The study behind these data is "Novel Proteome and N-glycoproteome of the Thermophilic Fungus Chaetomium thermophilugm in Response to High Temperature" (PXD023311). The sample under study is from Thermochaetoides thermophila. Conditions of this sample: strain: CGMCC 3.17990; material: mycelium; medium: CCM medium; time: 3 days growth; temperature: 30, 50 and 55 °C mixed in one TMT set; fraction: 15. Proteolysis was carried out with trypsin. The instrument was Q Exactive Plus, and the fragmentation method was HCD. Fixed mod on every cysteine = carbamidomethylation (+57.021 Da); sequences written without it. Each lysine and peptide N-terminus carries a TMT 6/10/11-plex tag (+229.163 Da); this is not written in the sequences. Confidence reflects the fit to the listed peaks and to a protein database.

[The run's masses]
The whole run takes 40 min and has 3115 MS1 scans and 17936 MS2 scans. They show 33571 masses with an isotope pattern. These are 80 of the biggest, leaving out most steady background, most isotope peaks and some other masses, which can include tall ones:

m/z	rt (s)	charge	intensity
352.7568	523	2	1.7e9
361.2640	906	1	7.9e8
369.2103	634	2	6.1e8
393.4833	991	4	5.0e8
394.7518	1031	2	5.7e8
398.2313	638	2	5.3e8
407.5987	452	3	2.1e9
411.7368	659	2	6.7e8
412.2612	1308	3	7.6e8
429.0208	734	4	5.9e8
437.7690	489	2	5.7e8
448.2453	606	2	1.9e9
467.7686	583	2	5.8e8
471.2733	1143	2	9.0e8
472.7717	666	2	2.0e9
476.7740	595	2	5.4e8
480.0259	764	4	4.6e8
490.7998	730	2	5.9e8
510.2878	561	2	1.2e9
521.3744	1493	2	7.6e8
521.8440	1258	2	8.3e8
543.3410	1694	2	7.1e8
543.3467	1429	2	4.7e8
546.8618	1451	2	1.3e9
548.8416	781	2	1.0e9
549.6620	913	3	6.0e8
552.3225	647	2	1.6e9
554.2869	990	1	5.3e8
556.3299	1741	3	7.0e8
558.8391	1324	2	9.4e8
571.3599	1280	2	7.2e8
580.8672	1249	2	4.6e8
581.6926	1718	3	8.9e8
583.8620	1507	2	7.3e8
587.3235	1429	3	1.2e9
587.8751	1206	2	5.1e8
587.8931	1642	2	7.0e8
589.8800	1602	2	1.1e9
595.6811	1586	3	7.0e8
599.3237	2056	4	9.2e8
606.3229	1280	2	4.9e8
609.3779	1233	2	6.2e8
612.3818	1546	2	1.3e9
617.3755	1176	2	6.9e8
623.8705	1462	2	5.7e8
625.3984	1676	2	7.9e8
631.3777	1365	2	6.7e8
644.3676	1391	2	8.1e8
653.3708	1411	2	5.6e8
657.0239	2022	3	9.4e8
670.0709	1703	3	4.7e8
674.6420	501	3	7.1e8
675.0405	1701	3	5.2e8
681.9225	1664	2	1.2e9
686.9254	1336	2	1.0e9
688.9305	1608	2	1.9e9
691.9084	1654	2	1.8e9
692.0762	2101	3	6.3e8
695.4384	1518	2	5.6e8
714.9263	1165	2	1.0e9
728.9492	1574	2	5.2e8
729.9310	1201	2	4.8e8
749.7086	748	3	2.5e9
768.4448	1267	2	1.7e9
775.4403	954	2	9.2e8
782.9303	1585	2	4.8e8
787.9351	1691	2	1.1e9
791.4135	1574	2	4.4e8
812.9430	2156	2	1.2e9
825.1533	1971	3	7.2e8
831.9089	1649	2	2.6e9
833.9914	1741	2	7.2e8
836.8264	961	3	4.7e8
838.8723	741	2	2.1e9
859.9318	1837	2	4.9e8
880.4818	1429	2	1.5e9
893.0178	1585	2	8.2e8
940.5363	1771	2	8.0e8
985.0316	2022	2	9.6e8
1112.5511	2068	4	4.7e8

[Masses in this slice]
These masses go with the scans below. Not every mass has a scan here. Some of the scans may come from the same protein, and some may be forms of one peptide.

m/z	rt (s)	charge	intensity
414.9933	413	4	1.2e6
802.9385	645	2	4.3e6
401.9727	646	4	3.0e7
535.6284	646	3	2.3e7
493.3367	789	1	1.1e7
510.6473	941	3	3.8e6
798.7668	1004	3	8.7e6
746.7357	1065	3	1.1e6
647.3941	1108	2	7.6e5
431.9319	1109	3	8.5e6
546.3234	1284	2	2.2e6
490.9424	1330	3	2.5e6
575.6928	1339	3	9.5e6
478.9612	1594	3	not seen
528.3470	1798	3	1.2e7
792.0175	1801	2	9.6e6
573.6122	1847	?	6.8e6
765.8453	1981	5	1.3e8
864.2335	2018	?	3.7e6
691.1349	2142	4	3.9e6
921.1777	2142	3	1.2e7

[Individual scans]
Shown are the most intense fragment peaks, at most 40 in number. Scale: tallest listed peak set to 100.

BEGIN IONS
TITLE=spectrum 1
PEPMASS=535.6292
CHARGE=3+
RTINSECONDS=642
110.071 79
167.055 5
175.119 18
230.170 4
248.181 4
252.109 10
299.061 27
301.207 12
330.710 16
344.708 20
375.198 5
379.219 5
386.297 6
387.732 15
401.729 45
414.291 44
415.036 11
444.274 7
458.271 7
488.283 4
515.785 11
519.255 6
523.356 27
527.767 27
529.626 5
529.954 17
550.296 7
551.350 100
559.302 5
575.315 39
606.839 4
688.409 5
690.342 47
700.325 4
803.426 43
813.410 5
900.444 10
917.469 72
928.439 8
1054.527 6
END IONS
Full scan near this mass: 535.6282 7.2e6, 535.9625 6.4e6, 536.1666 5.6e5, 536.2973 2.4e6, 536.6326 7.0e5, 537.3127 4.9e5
Matched peaks: 175.12 (y1 +R), 375.20 (y3 +AE), 488.28 (y4 +L), 575.32 (y5 +S), 690.34 (y6 +D), 803.43 (y7 +I), 917.47 (y8 +N), 1054.53 (y9 +H), 527.77 (y9^2), 301.21 (b1 +A), 414.29 (b2 +L), 551.35 (b3 +H), 688.41 (b4 +H), 344.71 (b4^2), 401.73 (b5^2 +N), 458.27 (b6^2 +I), 515.79 (b7^2 +D), 559.30 (b8^2 +S), 900.44 (y8-17), 519.26 (y9-17^2), 550.30 (b8-18^2), 606.84 (b9-18^2), 386.30 (a2), 523.36 (a3), 529.63 (p-18^3), 529.95 (p-17^3), 252.11 (int. HN), 110.07 (immonium H), 230.17 (whole tag)
Candidates:
1. ALHHNIDSLAER (0.99)
From: V-SNARE coiled-coil homology domain-containing protein (CTHT_0014800, G0S1U0, Chaetomium thermophilum)

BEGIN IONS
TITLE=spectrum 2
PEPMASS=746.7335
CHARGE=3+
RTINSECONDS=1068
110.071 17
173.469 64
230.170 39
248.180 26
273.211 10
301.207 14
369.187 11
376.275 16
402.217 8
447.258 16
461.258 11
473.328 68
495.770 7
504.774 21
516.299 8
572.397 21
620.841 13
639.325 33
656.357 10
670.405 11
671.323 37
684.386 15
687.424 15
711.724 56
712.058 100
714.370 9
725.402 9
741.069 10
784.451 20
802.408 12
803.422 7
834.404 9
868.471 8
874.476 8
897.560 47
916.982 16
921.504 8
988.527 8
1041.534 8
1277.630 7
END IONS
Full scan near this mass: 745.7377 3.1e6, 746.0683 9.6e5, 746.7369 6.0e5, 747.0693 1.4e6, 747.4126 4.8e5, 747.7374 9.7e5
Matched peaks: 376.28 (y1 +K), 473.33 (y2 +P), 572.40 (y3 +V), 687.42 (y4 +D), 897.56 (y6 +PL), 670.41 (b4), 784.45 (b5 +N), 921.50 (b6 +H), 461.26 (b6^2), 504.77 (b7^2 +S), 671.32 (b10^2 +M(ox)AD), 495.77 (b7-18^2), 725.40 (p-64^3), 110.07 (immonium H), 230.17 (whole tag)
Candidates:
1. LQAQNHSM(ox)ADPLDVPK (0.99)
From: Putative mitochondrial succinate-fumarate transporter protein (CTHT_0021790, G0S3M5, Chaetomium thermophilum)

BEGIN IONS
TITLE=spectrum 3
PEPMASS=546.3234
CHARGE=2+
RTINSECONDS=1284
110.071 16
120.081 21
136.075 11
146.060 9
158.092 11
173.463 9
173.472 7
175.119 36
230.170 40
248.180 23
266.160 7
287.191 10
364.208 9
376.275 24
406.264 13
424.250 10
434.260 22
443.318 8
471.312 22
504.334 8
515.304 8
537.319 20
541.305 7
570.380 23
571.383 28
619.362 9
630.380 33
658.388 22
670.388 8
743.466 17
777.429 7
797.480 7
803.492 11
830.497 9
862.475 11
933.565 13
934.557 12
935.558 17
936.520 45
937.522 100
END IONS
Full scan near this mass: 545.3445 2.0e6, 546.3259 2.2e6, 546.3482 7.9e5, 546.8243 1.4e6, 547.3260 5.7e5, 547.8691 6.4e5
Matched peaks: 175.12 (y1 +R), 658.39 (y6), 287.19 (b1 +G), 434.26 (b2 +F), 630.38 (b4 +PV), 743.47 (b5 +L), 830.50 (b6 +S), 158.09 (y1-17), 406.26 (a2), 537.32 (p-18^2), 120.08 (immonium F), 230.17 (whole tag)
Candidates:
1. GFPVLSSR (0.99)
From: von Willebrand domain-containing protein (CTHT_0003900, G0RZR5, Chaetomium thermophilum)

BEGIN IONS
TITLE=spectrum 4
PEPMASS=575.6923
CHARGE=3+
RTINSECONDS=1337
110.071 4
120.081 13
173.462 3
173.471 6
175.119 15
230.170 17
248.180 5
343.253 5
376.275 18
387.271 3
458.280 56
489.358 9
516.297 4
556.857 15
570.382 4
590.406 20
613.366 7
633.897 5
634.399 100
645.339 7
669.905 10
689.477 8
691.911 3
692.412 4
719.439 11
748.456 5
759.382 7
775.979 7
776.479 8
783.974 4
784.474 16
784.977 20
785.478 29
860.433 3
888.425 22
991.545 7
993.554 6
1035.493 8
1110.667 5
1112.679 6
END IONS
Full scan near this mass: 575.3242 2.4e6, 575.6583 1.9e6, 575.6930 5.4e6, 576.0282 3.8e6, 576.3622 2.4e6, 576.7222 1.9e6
Matched peaks: 175.12 (y1 +R), 387.27 (y3 +VL), 613.37 (y5 +PE), 634.40 (y9^2), 691.91 (y10^2 +D), 343.25 (b1 +L), 458.28 (b2 +D), 556.86 (b6^2), 669.91 (b8^2 +PE), 719.44 (b9^2 +V), 775.98 (b10^2 +L), 230.17 (whole tag), 692.41 (y10^2 isotope), 776.48 (b10^2 isotope)
Candidates:
1. LDPSIKPEVLR (0.99)
From: tRNA pseudouridine synthase 1 (CTHT_0021520, G0S3J9, Chaetomium thermophilum)
Probably mixed in: TNAENEFVTIK/3 at m/z 575.33, with 376.28 (y1), 489.36 (y2), 516.30 (b3), 590.41 (y3), 645.34 (b4), 689.48 (y4), 759.38 (b5), 888.43 (b6), 1035.49 (b7)

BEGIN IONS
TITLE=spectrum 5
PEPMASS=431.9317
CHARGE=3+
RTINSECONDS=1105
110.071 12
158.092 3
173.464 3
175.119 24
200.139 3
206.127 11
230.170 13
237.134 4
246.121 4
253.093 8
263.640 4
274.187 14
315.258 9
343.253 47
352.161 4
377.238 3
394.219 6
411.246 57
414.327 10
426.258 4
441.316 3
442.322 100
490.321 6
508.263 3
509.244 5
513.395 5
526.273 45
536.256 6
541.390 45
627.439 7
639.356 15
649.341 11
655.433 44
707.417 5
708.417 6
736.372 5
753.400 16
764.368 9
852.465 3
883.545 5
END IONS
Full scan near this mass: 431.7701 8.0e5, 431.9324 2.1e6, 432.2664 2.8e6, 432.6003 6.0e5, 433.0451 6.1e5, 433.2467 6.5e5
Matched peaks: 175.12 (y1 +R), 274.19 (y2 +V), 411.25 (y3 +H), 206.13 (y3^2), 526.27 (y4 +D), 263.64 (y4^2), 639.36 (y5 +I), 753.40 (y6 +N), 852.47 (y7 +V), 343.25 (b1 +L), 442.32 (b2 +V), 541.39 (b3 +V), 655.43 (b4 +N), 883.55 (b6 +ID), 158.09 (y1-17), 394.22 (y3-17), 508.26 (y4-18), 509.24 (y4-17), 736.37 (y6-17), 315.26 (a1), 414.33 (a2), 513.40 (a3), 627.44 (a4), 426.26 (p-17^3), 237.13 (int. HV), 253.09 (int. DH), 352.16 (int. DHV), 110.07 (immonium H), 230.17 (whole tag)
Candidates:
1. LVVNIDHVR (0.99)
From: DNA replication licensing factor MCM3 (CTHT_0034110, G0S643, Chaetomium thermophilum)

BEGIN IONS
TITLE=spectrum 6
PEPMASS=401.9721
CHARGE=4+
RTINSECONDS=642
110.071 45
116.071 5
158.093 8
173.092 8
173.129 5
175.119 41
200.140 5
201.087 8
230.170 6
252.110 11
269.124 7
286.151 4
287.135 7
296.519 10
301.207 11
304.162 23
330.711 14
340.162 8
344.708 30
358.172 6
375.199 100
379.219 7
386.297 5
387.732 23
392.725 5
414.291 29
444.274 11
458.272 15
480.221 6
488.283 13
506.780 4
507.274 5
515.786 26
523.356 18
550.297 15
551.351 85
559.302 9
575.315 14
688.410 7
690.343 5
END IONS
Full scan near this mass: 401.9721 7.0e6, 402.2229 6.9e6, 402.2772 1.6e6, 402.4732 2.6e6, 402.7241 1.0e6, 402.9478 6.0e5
The same neutral mass as scan 1, in a different charge state and at about the same time. Shared peaks include that scan's b6^2, b7^2, b8^2, y1, y3, y4, y5 and y6.
Matched peaks: 175.12 (y1 +R), 304.16 (y2 +E), 375.20 (y3 +A), 488.28 (y4 +L), 575.32 (y5 +S), 690.34 (y6 +D), 301.21 (b1 +A), 414.29 (b2 +L), 551.35 (b3 +H), 688.41 (b4 +H), 344.71 (b4^2), 458.27 (b6^2 +NI), 515.79 (b7^2 +D), 559.30 (b8^2 +S), 158.09 (y1-17), 286.15 (y2-18), 287.14 (y2-17), 358.17 (y3-17), 392.73 (b5-18^2), 506.78 (b7-18^2), 507.27 (b7-17^2), 550.30 (b8-18^2), 386.30 (a2), 523.36 (a3), 173.09 (int. AE-28), 201.09 (int. AE), 252.11 (int. HN), 480.22 (int. HNID), 110.07 (immonium H), 230.17 (whole tag)
Candidates:
1. ALHHNIDSLAER (0.99)
From: V-SNARE coiled-coil homology domain-containing protein (CTHT_0014800, G0S1U0, Chaetomium thermophilum)

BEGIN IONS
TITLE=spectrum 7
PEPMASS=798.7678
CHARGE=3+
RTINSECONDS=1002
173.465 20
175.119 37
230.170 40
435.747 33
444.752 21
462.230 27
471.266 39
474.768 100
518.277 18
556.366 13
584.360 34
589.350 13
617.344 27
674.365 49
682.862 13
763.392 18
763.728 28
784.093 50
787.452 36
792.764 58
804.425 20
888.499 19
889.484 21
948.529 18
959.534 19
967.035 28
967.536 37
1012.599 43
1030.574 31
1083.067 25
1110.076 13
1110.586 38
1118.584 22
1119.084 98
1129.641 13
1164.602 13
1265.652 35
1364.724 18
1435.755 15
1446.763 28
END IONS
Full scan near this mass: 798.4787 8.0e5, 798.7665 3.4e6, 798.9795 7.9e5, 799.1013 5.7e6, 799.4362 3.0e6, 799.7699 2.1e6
Matched peaks: 175.12 (y1 +R), 462.23 (y4 +TGE), 948.53 (y6 +KE), 474.77 (y6^2), 1164.60 (y8 +TD), 1265.65 (y9 +T), 1364.72 (y10 +V), 682.86 (y10^2), 1435.76 (y11 +A), 804.43 (y13^2 +TA), 889.48 (y15^2 +GL), 518.28 (b4), 617.34 (b5 +V), 674.37 (b6 +G), 787.45 (b7 +L), 888.50 (b8 +T), 959.53 (b9 +A), 1030.57 (b10 +A), 1129.64 (b11 +V), 1446.76 (b14 +TTD), 967.04 (b16^2 +KE), 1110.59 (b19^2 +TGE), 589.35 (a5), 792.76 (p-18^3), 230.17 (whole tag), 967.54 (b16^2 isotope)
Candidates:
1. GSSGVGLTAAVTTDKETGER (0.99)
From: DNA replication licensing factor MCM3 (CTHT_0034110, G0S643, Chaetomium thermophilum)

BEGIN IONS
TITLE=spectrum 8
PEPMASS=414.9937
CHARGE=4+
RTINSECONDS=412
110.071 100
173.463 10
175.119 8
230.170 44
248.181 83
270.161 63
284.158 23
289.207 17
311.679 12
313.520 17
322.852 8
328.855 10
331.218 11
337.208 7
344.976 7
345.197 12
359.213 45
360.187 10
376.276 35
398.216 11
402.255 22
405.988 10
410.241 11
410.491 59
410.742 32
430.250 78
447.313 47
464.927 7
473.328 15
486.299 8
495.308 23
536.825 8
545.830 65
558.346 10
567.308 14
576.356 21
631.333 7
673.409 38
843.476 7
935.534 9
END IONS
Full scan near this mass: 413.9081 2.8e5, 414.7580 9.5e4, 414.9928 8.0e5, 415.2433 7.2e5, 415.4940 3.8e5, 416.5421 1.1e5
Matched peaks: none made
Candidates: unknown

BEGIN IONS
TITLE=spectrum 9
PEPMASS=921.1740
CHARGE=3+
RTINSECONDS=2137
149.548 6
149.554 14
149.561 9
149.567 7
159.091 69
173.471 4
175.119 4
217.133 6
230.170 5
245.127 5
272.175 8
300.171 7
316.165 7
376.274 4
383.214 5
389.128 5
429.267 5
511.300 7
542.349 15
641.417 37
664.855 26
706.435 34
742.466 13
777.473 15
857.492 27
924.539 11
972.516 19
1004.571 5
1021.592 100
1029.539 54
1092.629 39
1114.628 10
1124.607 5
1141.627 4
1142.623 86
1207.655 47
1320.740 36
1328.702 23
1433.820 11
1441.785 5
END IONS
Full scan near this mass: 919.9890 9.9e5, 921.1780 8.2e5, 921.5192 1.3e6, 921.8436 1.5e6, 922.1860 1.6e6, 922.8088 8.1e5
Matched peaks: 175.12 (y1 +R), 383.21 (y3 +HA), 706.44 (y6 +PLL), 777.47 (y7 +A), 924.54 (y8 +F), 1021.59 (y9 +P), 511.30 (y9^2), 1092.63 (y10 +A), 1207.66 (y11 +D), 1320.74 (y12 +I), 1433.82 (y13 +I), 429.27 (b3 +AGA), 542.35 (b4 +L), 641.42 (b5 +V), 742.47 (b6 +T), 857.49 (b7 +D), 972.52 (b8 +N(deam)), 1029.54 (b9 +G), 1142.62 (b10 +L), 1328.70 (b11 +W), 1441.79 (b12 +I), 1004.57 (y9-17), 1124.61 (b10-18), 1114.63 (a10), 217.13 (int. PF-28), 245.13 (int. PF), 272.18 (int. LW-28), 300.17 (int. LW), 316.17 (int. APF), 389.13 (int. TDN(deam)G), 159.09 (immonium W), 230.17 (whole tag)
Candidates:
1. AGALVTDN(deam)GLWIIDAPFAPLLHAR (0.99)
From: Ribose-5-phosphate isomerase (CTHT_0031680, G0S4N8, Chaetomium thermophilum)

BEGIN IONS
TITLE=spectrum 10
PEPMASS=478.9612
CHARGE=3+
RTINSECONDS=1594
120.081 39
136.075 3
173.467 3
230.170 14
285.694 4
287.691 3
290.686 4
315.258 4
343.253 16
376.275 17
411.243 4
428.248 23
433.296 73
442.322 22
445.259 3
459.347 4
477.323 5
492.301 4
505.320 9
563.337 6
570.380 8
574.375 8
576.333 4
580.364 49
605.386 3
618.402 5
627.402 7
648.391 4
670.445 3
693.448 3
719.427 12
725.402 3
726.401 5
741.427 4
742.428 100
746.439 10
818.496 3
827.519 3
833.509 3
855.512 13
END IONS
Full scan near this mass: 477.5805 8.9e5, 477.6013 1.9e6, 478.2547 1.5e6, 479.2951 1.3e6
Matched peaks: 376.28 (y1 +K), 433.30 (y2 +G), 580.36 (y3 +F), 290.69 (y3^2), 693.45 (y4 +I), 343.25 (b1 +I), 442.32 (b2 +V), 570.38 (b3 +Q), 627.40 (b4 +G), 742.43 (b5 +D), 855.51 (b6 +I), 563.34 (y3-17), 725.40 (b5-17), 315.26 (a1), 827.52 (a6), 120.08 (immonium F), 230.17 (whole tag)
Candidates:
1. IVQGDIFGK (0.99)
From: Fumarylacetoacetase-like C-terminal domain-containing protein (CTHT_0057330, G0SCI3, Chaetomium thermophilum)

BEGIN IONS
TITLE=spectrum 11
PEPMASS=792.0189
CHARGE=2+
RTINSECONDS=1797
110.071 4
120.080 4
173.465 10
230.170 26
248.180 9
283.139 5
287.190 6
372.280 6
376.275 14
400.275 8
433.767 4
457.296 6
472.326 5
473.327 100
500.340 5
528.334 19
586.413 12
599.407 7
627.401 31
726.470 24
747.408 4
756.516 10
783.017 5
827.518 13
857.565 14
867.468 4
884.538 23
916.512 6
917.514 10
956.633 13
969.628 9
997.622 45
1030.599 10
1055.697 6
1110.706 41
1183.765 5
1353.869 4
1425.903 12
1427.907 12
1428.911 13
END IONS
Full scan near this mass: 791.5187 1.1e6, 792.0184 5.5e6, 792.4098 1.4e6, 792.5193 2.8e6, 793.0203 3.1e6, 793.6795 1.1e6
Matched peaks: 376.28 (y1 +K), 473.33 (y2 +P), 586.41 (y3 +I), 756.52 (y5 +GI), 857.57 (y6 +T), 956.63 (y7 +V), 1055.70 (y8 +V), 1183.77 (y10 +GA), 287.19 (b1 +G), 400.28 (b2 +L), 457.30 (b3 +G), 528.33 (b4 +A), 627.40 (b5 +V), 726.47 (b6 +V), 827.52 (b7 +T), 884.54 (b8 +G), 997.62 (b9 +I), 1110.71 (b10 +I), 372.28 (a2), 500.34 (a4), 599.41 (a5), 969.63 (a9), 783.02 (p-18^2), 230.17 (whole tag)
Candidates:
1. GLGAVVTGIIPK (0.99)
From: Putative mitochondrial succinate-fumarate transporter protein (CTHT_0021790, G0S3M5, Chaetomium thermophilum)

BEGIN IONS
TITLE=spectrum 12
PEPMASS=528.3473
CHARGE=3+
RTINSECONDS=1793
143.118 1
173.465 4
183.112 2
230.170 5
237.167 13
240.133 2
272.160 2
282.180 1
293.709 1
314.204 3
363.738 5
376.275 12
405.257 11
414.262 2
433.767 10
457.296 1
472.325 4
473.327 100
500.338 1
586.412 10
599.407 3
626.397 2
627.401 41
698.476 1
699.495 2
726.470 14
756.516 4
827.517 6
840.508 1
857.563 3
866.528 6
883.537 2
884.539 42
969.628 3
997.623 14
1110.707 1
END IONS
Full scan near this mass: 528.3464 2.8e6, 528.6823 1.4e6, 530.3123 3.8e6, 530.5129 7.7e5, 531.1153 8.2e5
The same neutral mass as scan 11, in a different charge state and at about the same time. Recurring here: scan 11's b8, b9, b10, y1, y2, y3, y5 and y6.
Matched peaks: 376.28 (y1 +K), 473.33 (y2 +P), 237.17 (y2^2), 586.41 (y3 +I), 293.71 (y3^2), 699.50 (y4 +I), 756.52 (y5 +G), 857.56 (y6 +T), 457.30 (b3 +GLG), 627.40 (b5 +AV), 726.47 (b6 +V), 827.52 (b7 +T), 884.54 (b8 +G), 997.62 (b9 +I), 1110.71 (b10 +I), 866.53 (b8-18), 599.41 (a5), 698.48 (a6), 969.63 (a9), 272.16 (int. TGI), 230.17 (whole tag)
Candidates:
1. GLGAVVTGIIPK (0.99)
From: Putative mitochondrial succinate-fumarate transporter protein (CTHT_0021790, G0S3M5, Chaetomium thermophilum)

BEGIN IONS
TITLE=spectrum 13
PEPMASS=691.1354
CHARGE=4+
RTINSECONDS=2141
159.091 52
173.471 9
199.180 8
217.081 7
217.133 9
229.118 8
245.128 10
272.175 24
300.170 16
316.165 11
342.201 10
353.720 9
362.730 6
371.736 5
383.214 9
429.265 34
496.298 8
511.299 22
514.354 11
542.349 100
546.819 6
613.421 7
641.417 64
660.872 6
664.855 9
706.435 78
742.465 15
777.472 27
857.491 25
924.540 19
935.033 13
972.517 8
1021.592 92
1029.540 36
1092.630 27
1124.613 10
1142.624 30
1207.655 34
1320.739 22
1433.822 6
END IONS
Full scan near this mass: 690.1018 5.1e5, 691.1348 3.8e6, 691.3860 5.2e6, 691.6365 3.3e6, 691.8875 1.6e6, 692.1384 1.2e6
Same neutral mass as scan 9, at another charge and at about the same time. Recurring here: scan 9's y7, y8, y9, y9^2, y10, y11, y12 and y13.
Matched peaks: 383.21 (y3 +HAR), 496.30 (y4 +L), 706.44 (y6 +PL), 353.72 (y6^2), 777.47 (y7 +A), 924.54 (y8 +F), 1021.59 (y9 +P), 511.30 (y9^2), 1092.63 (y10 +A), 546.82 (y10^2), 1207.66 (y11 +D), 1320.74 (y12 +I), 660.87 (y12^2), 1433.82 (y13 +I), 429.27 (b3 +AGA), 542.35 (b4 +L), 641.42 (b5 +V), 742.47 (b6 +T), 857.49 (b7 +D), 972.52 (b8 +N(deam)), 1029.54 (b9 +G), 1142.62 (b10 +L), 1124.61 (b10-18), 514.35 (a4), 613.42 (a5), 217.08 (int. TD), 217.13 (int. PF-28), 229.12 (int. ID), 245.13 (int. PF), 272.18 (int. LW-28), 300.17 (int. LW), 316.17 (int. APF), 342.20 (int. IID), 159.09 (immonium W)
Candidates:
1. AGALVTDN(deam)GLWIIDAPFAPLLHAR (0.99)
From: Ribose-5-phosphate isomerase (CTHT_0031680, G0S4N8, Chaetomium thermophilum)

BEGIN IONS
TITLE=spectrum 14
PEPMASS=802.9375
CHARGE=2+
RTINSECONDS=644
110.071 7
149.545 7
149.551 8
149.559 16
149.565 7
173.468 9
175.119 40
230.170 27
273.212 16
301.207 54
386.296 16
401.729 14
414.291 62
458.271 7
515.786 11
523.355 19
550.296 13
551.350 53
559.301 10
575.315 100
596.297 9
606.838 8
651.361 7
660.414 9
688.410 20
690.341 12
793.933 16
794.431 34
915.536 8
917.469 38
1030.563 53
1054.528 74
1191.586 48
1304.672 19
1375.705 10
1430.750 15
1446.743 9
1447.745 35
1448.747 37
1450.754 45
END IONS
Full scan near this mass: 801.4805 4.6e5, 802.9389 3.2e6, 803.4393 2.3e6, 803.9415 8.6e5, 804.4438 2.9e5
Same neutral mass as scan 6, at another charge and at about the same time. Shared peaks include that scan's b3, b4, b6^2, b7^2, b8^2, y1, y5 and y6.
Matched peaks: 175.12 (y1 +R), 575.32 (y5), 690.34 (y6 +D), 917.47 (y8 +NI), 1054.53 (y9 +H), 1191.59 (y10 +H), 596.30 (y10^2), 1304.67 (y11 +L), 301.21 (b1 +A), 414.29 (b2 +L), 551.35 (b3 +H), 688.41 (b4 +H), 915.54 (b6 +NI), 458.27 (b6^2), 1030.56 (b7 +D), 515.79 (b7^2), 559.30 (b8^2 +S), 651.36 (b10^2 +LA), 1430.75 (b11 +E), 550.30 (b8-18^2), 606.84 (b9-18^2), 273.21 (a1), 386.30 (a2), 523.36 (a3), 660.41 (a4), 793.93 (p-18^2), 794.43 (p-17^2), 110.07 (immonium H), 230.17 (whole tag)
Candidates:
1. ALHHNIDSLAER (0.99)
From: V-SNARE coiled-coil homology domain-containing protein (CTHT_0014800, G0S1U0, Chaetomium thermophilum)

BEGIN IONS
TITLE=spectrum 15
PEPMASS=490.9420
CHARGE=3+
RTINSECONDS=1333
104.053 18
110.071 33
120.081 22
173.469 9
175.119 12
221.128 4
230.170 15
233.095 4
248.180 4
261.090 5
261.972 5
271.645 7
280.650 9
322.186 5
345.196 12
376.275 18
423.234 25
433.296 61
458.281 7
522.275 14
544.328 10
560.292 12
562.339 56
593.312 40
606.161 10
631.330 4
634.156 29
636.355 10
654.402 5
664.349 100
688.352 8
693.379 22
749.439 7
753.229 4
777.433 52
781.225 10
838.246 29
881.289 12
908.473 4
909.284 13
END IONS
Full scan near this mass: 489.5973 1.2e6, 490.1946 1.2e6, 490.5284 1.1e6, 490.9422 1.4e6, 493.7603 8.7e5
Matched peaks: 376.28 (y1 +K), 433.30 (y2 +G), 562.34 (y3 +E), 693.38 (y4 +M), 522.28 (b2 +YE), 593.31 (b3 +A), 664.35 (b4 +A), 777.43 (b5 +L), 908.47 (b6 +M), 544.33 (y3-18), 636.36 (a4), 749.44 (a5), 233.10 (int. ME-28), 261.09 (int. ME), 104.05 (immonium M), 230.17 (whole tag)
Candidates:
1. YEAALMEGK at M+1 (0.99)
From: GPN-loop GTPase (CTHT_0035930, G0S728, Chaetomium thermophilum)

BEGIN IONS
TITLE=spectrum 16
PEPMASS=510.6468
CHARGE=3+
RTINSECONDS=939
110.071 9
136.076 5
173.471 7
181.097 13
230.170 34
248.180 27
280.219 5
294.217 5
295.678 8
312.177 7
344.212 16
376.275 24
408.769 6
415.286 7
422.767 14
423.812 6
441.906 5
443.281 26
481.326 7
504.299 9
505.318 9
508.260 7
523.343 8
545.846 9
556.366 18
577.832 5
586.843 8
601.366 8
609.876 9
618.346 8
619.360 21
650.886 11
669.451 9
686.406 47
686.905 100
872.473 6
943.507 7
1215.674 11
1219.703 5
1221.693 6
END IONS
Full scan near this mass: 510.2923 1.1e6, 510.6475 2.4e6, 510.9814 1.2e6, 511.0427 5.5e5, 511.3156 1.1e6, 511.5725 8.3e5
Matched peaks: 376.28 (y1 +K), 523.34 (y2 +F), 686.41 (y3 +Y), 872.47 (y5 +GE), 943.51 (y6 +A), 294.22 (b1^2 +K), 422.77 (b4^2 +AGE), 504.30 (b5^2 +Y), 577.83 (b6^2 +F), 136.08 (immonium Y), 230.17 (whole tag)
Candidates:
1. KAGEYFK (0.99)
From: sphinganine-1-phosphate aldolase (CTHT_0007890, G0RZW7, Chaetomium thermophilum)

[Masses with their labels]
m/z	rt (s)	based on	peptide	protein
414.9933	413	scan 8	no label	-
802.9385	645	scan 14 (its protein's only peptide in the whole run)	ALHHNIDSLAER	V-SNARE coiled-coil homology domain-containing protein (G0S1U0) (rests on one peptide)
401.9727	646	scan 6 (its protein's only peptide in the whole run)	ALHHNIDSLAER	V-SNARE coiled-coil homology domain-containing protein (G0S1U0) (rests on one peptide)
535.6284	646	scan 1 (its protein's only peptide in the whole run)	ALHHNIDSLAER	V-SNARE coiled-coil homology domain-containing protein (G0S1U0) (rests on one peptide)
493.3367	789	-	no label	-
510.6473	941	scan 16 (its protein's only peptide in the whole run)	KAGEYFK	sphinganine-1-phosphate aldolase (G0RZW7) (rests on one peptide)
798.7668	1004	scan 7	GSSGVGLTAAVTTDKETGER	DNA replication licensing factor MCM3 (G0S643)
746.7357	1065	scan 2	LQAQNHSM(ox)ADPLDVPK	Putative mitochondrial succinate-fumarate transporter protein (G0S3M5)
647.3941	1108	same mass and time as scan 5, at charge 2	LVVNIDHVR	DNA replication licensing factor MCM3 (G0S643)
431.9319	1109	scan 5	LVVNIDHVR	DNA replication licensing factor MCM3 (G0S643)
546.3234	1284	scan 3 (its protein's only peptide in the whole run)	GFPVLSSR	von Willebrand domain-containing protein (G0RZR5) (rests on one peptide)
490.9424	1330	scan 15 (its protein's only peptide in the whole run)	YEAALMEGK at M+1	GPN-loop GTPase (G0S728) (rests on one peptide)
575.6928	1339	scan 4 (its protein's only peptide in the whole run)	LDPSIKPEVLR	tRNA pseudouridine synthase 1 (G0S3J9) (rests on one peptide)
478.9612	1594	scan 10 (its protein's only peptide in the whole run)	IVQGDIFGK	Fumarylacetoacetase-like C-terminal domain-containing protein (G0SCI3) (rests on one peptide)
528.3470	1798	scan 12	GLGAVVTGIIPK	Putative mitochondrial succinate-fumarate transporter protein (G0S3M5)
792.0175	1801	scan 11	GLGAVVTGIIPK	Putative mitochondrial succinate-fumarate transporter protein (G0S3M5)
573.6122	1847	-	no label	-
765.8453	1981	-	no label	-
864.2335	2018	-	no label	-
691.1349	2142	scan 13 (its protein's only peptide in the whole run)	AGALVTDN(deam)GLWIIDAPFAPLLHAR	Ribose-5-phosphate isomerase (G0S4N8) (rests on one peptide)
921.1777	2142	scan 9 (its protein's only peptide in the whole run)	AGALVTDN(deam)GLWIIDAPFAPLLHAR	Ribose-5-phosphate isomerase (G0S4N8) (rests on one peptide)

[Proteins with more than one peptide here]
- Scans 2, 11 and 12: 2 peptides of Putative mitochondrial succinate-fumarate transporter protein (CTHT_0021790, G0S3M5, Chaetomium thermophilum). These scans cover residues 76-87 and 141-156 of its 333 residues.
- Scans 5 and 7: 2 peptides of DNA replication licensing factor MCM3 (CTHT_0034110, G0S643, Chaetomium thermophilum). These scans cover residues 47-55 and 378-397 of its 899 residues.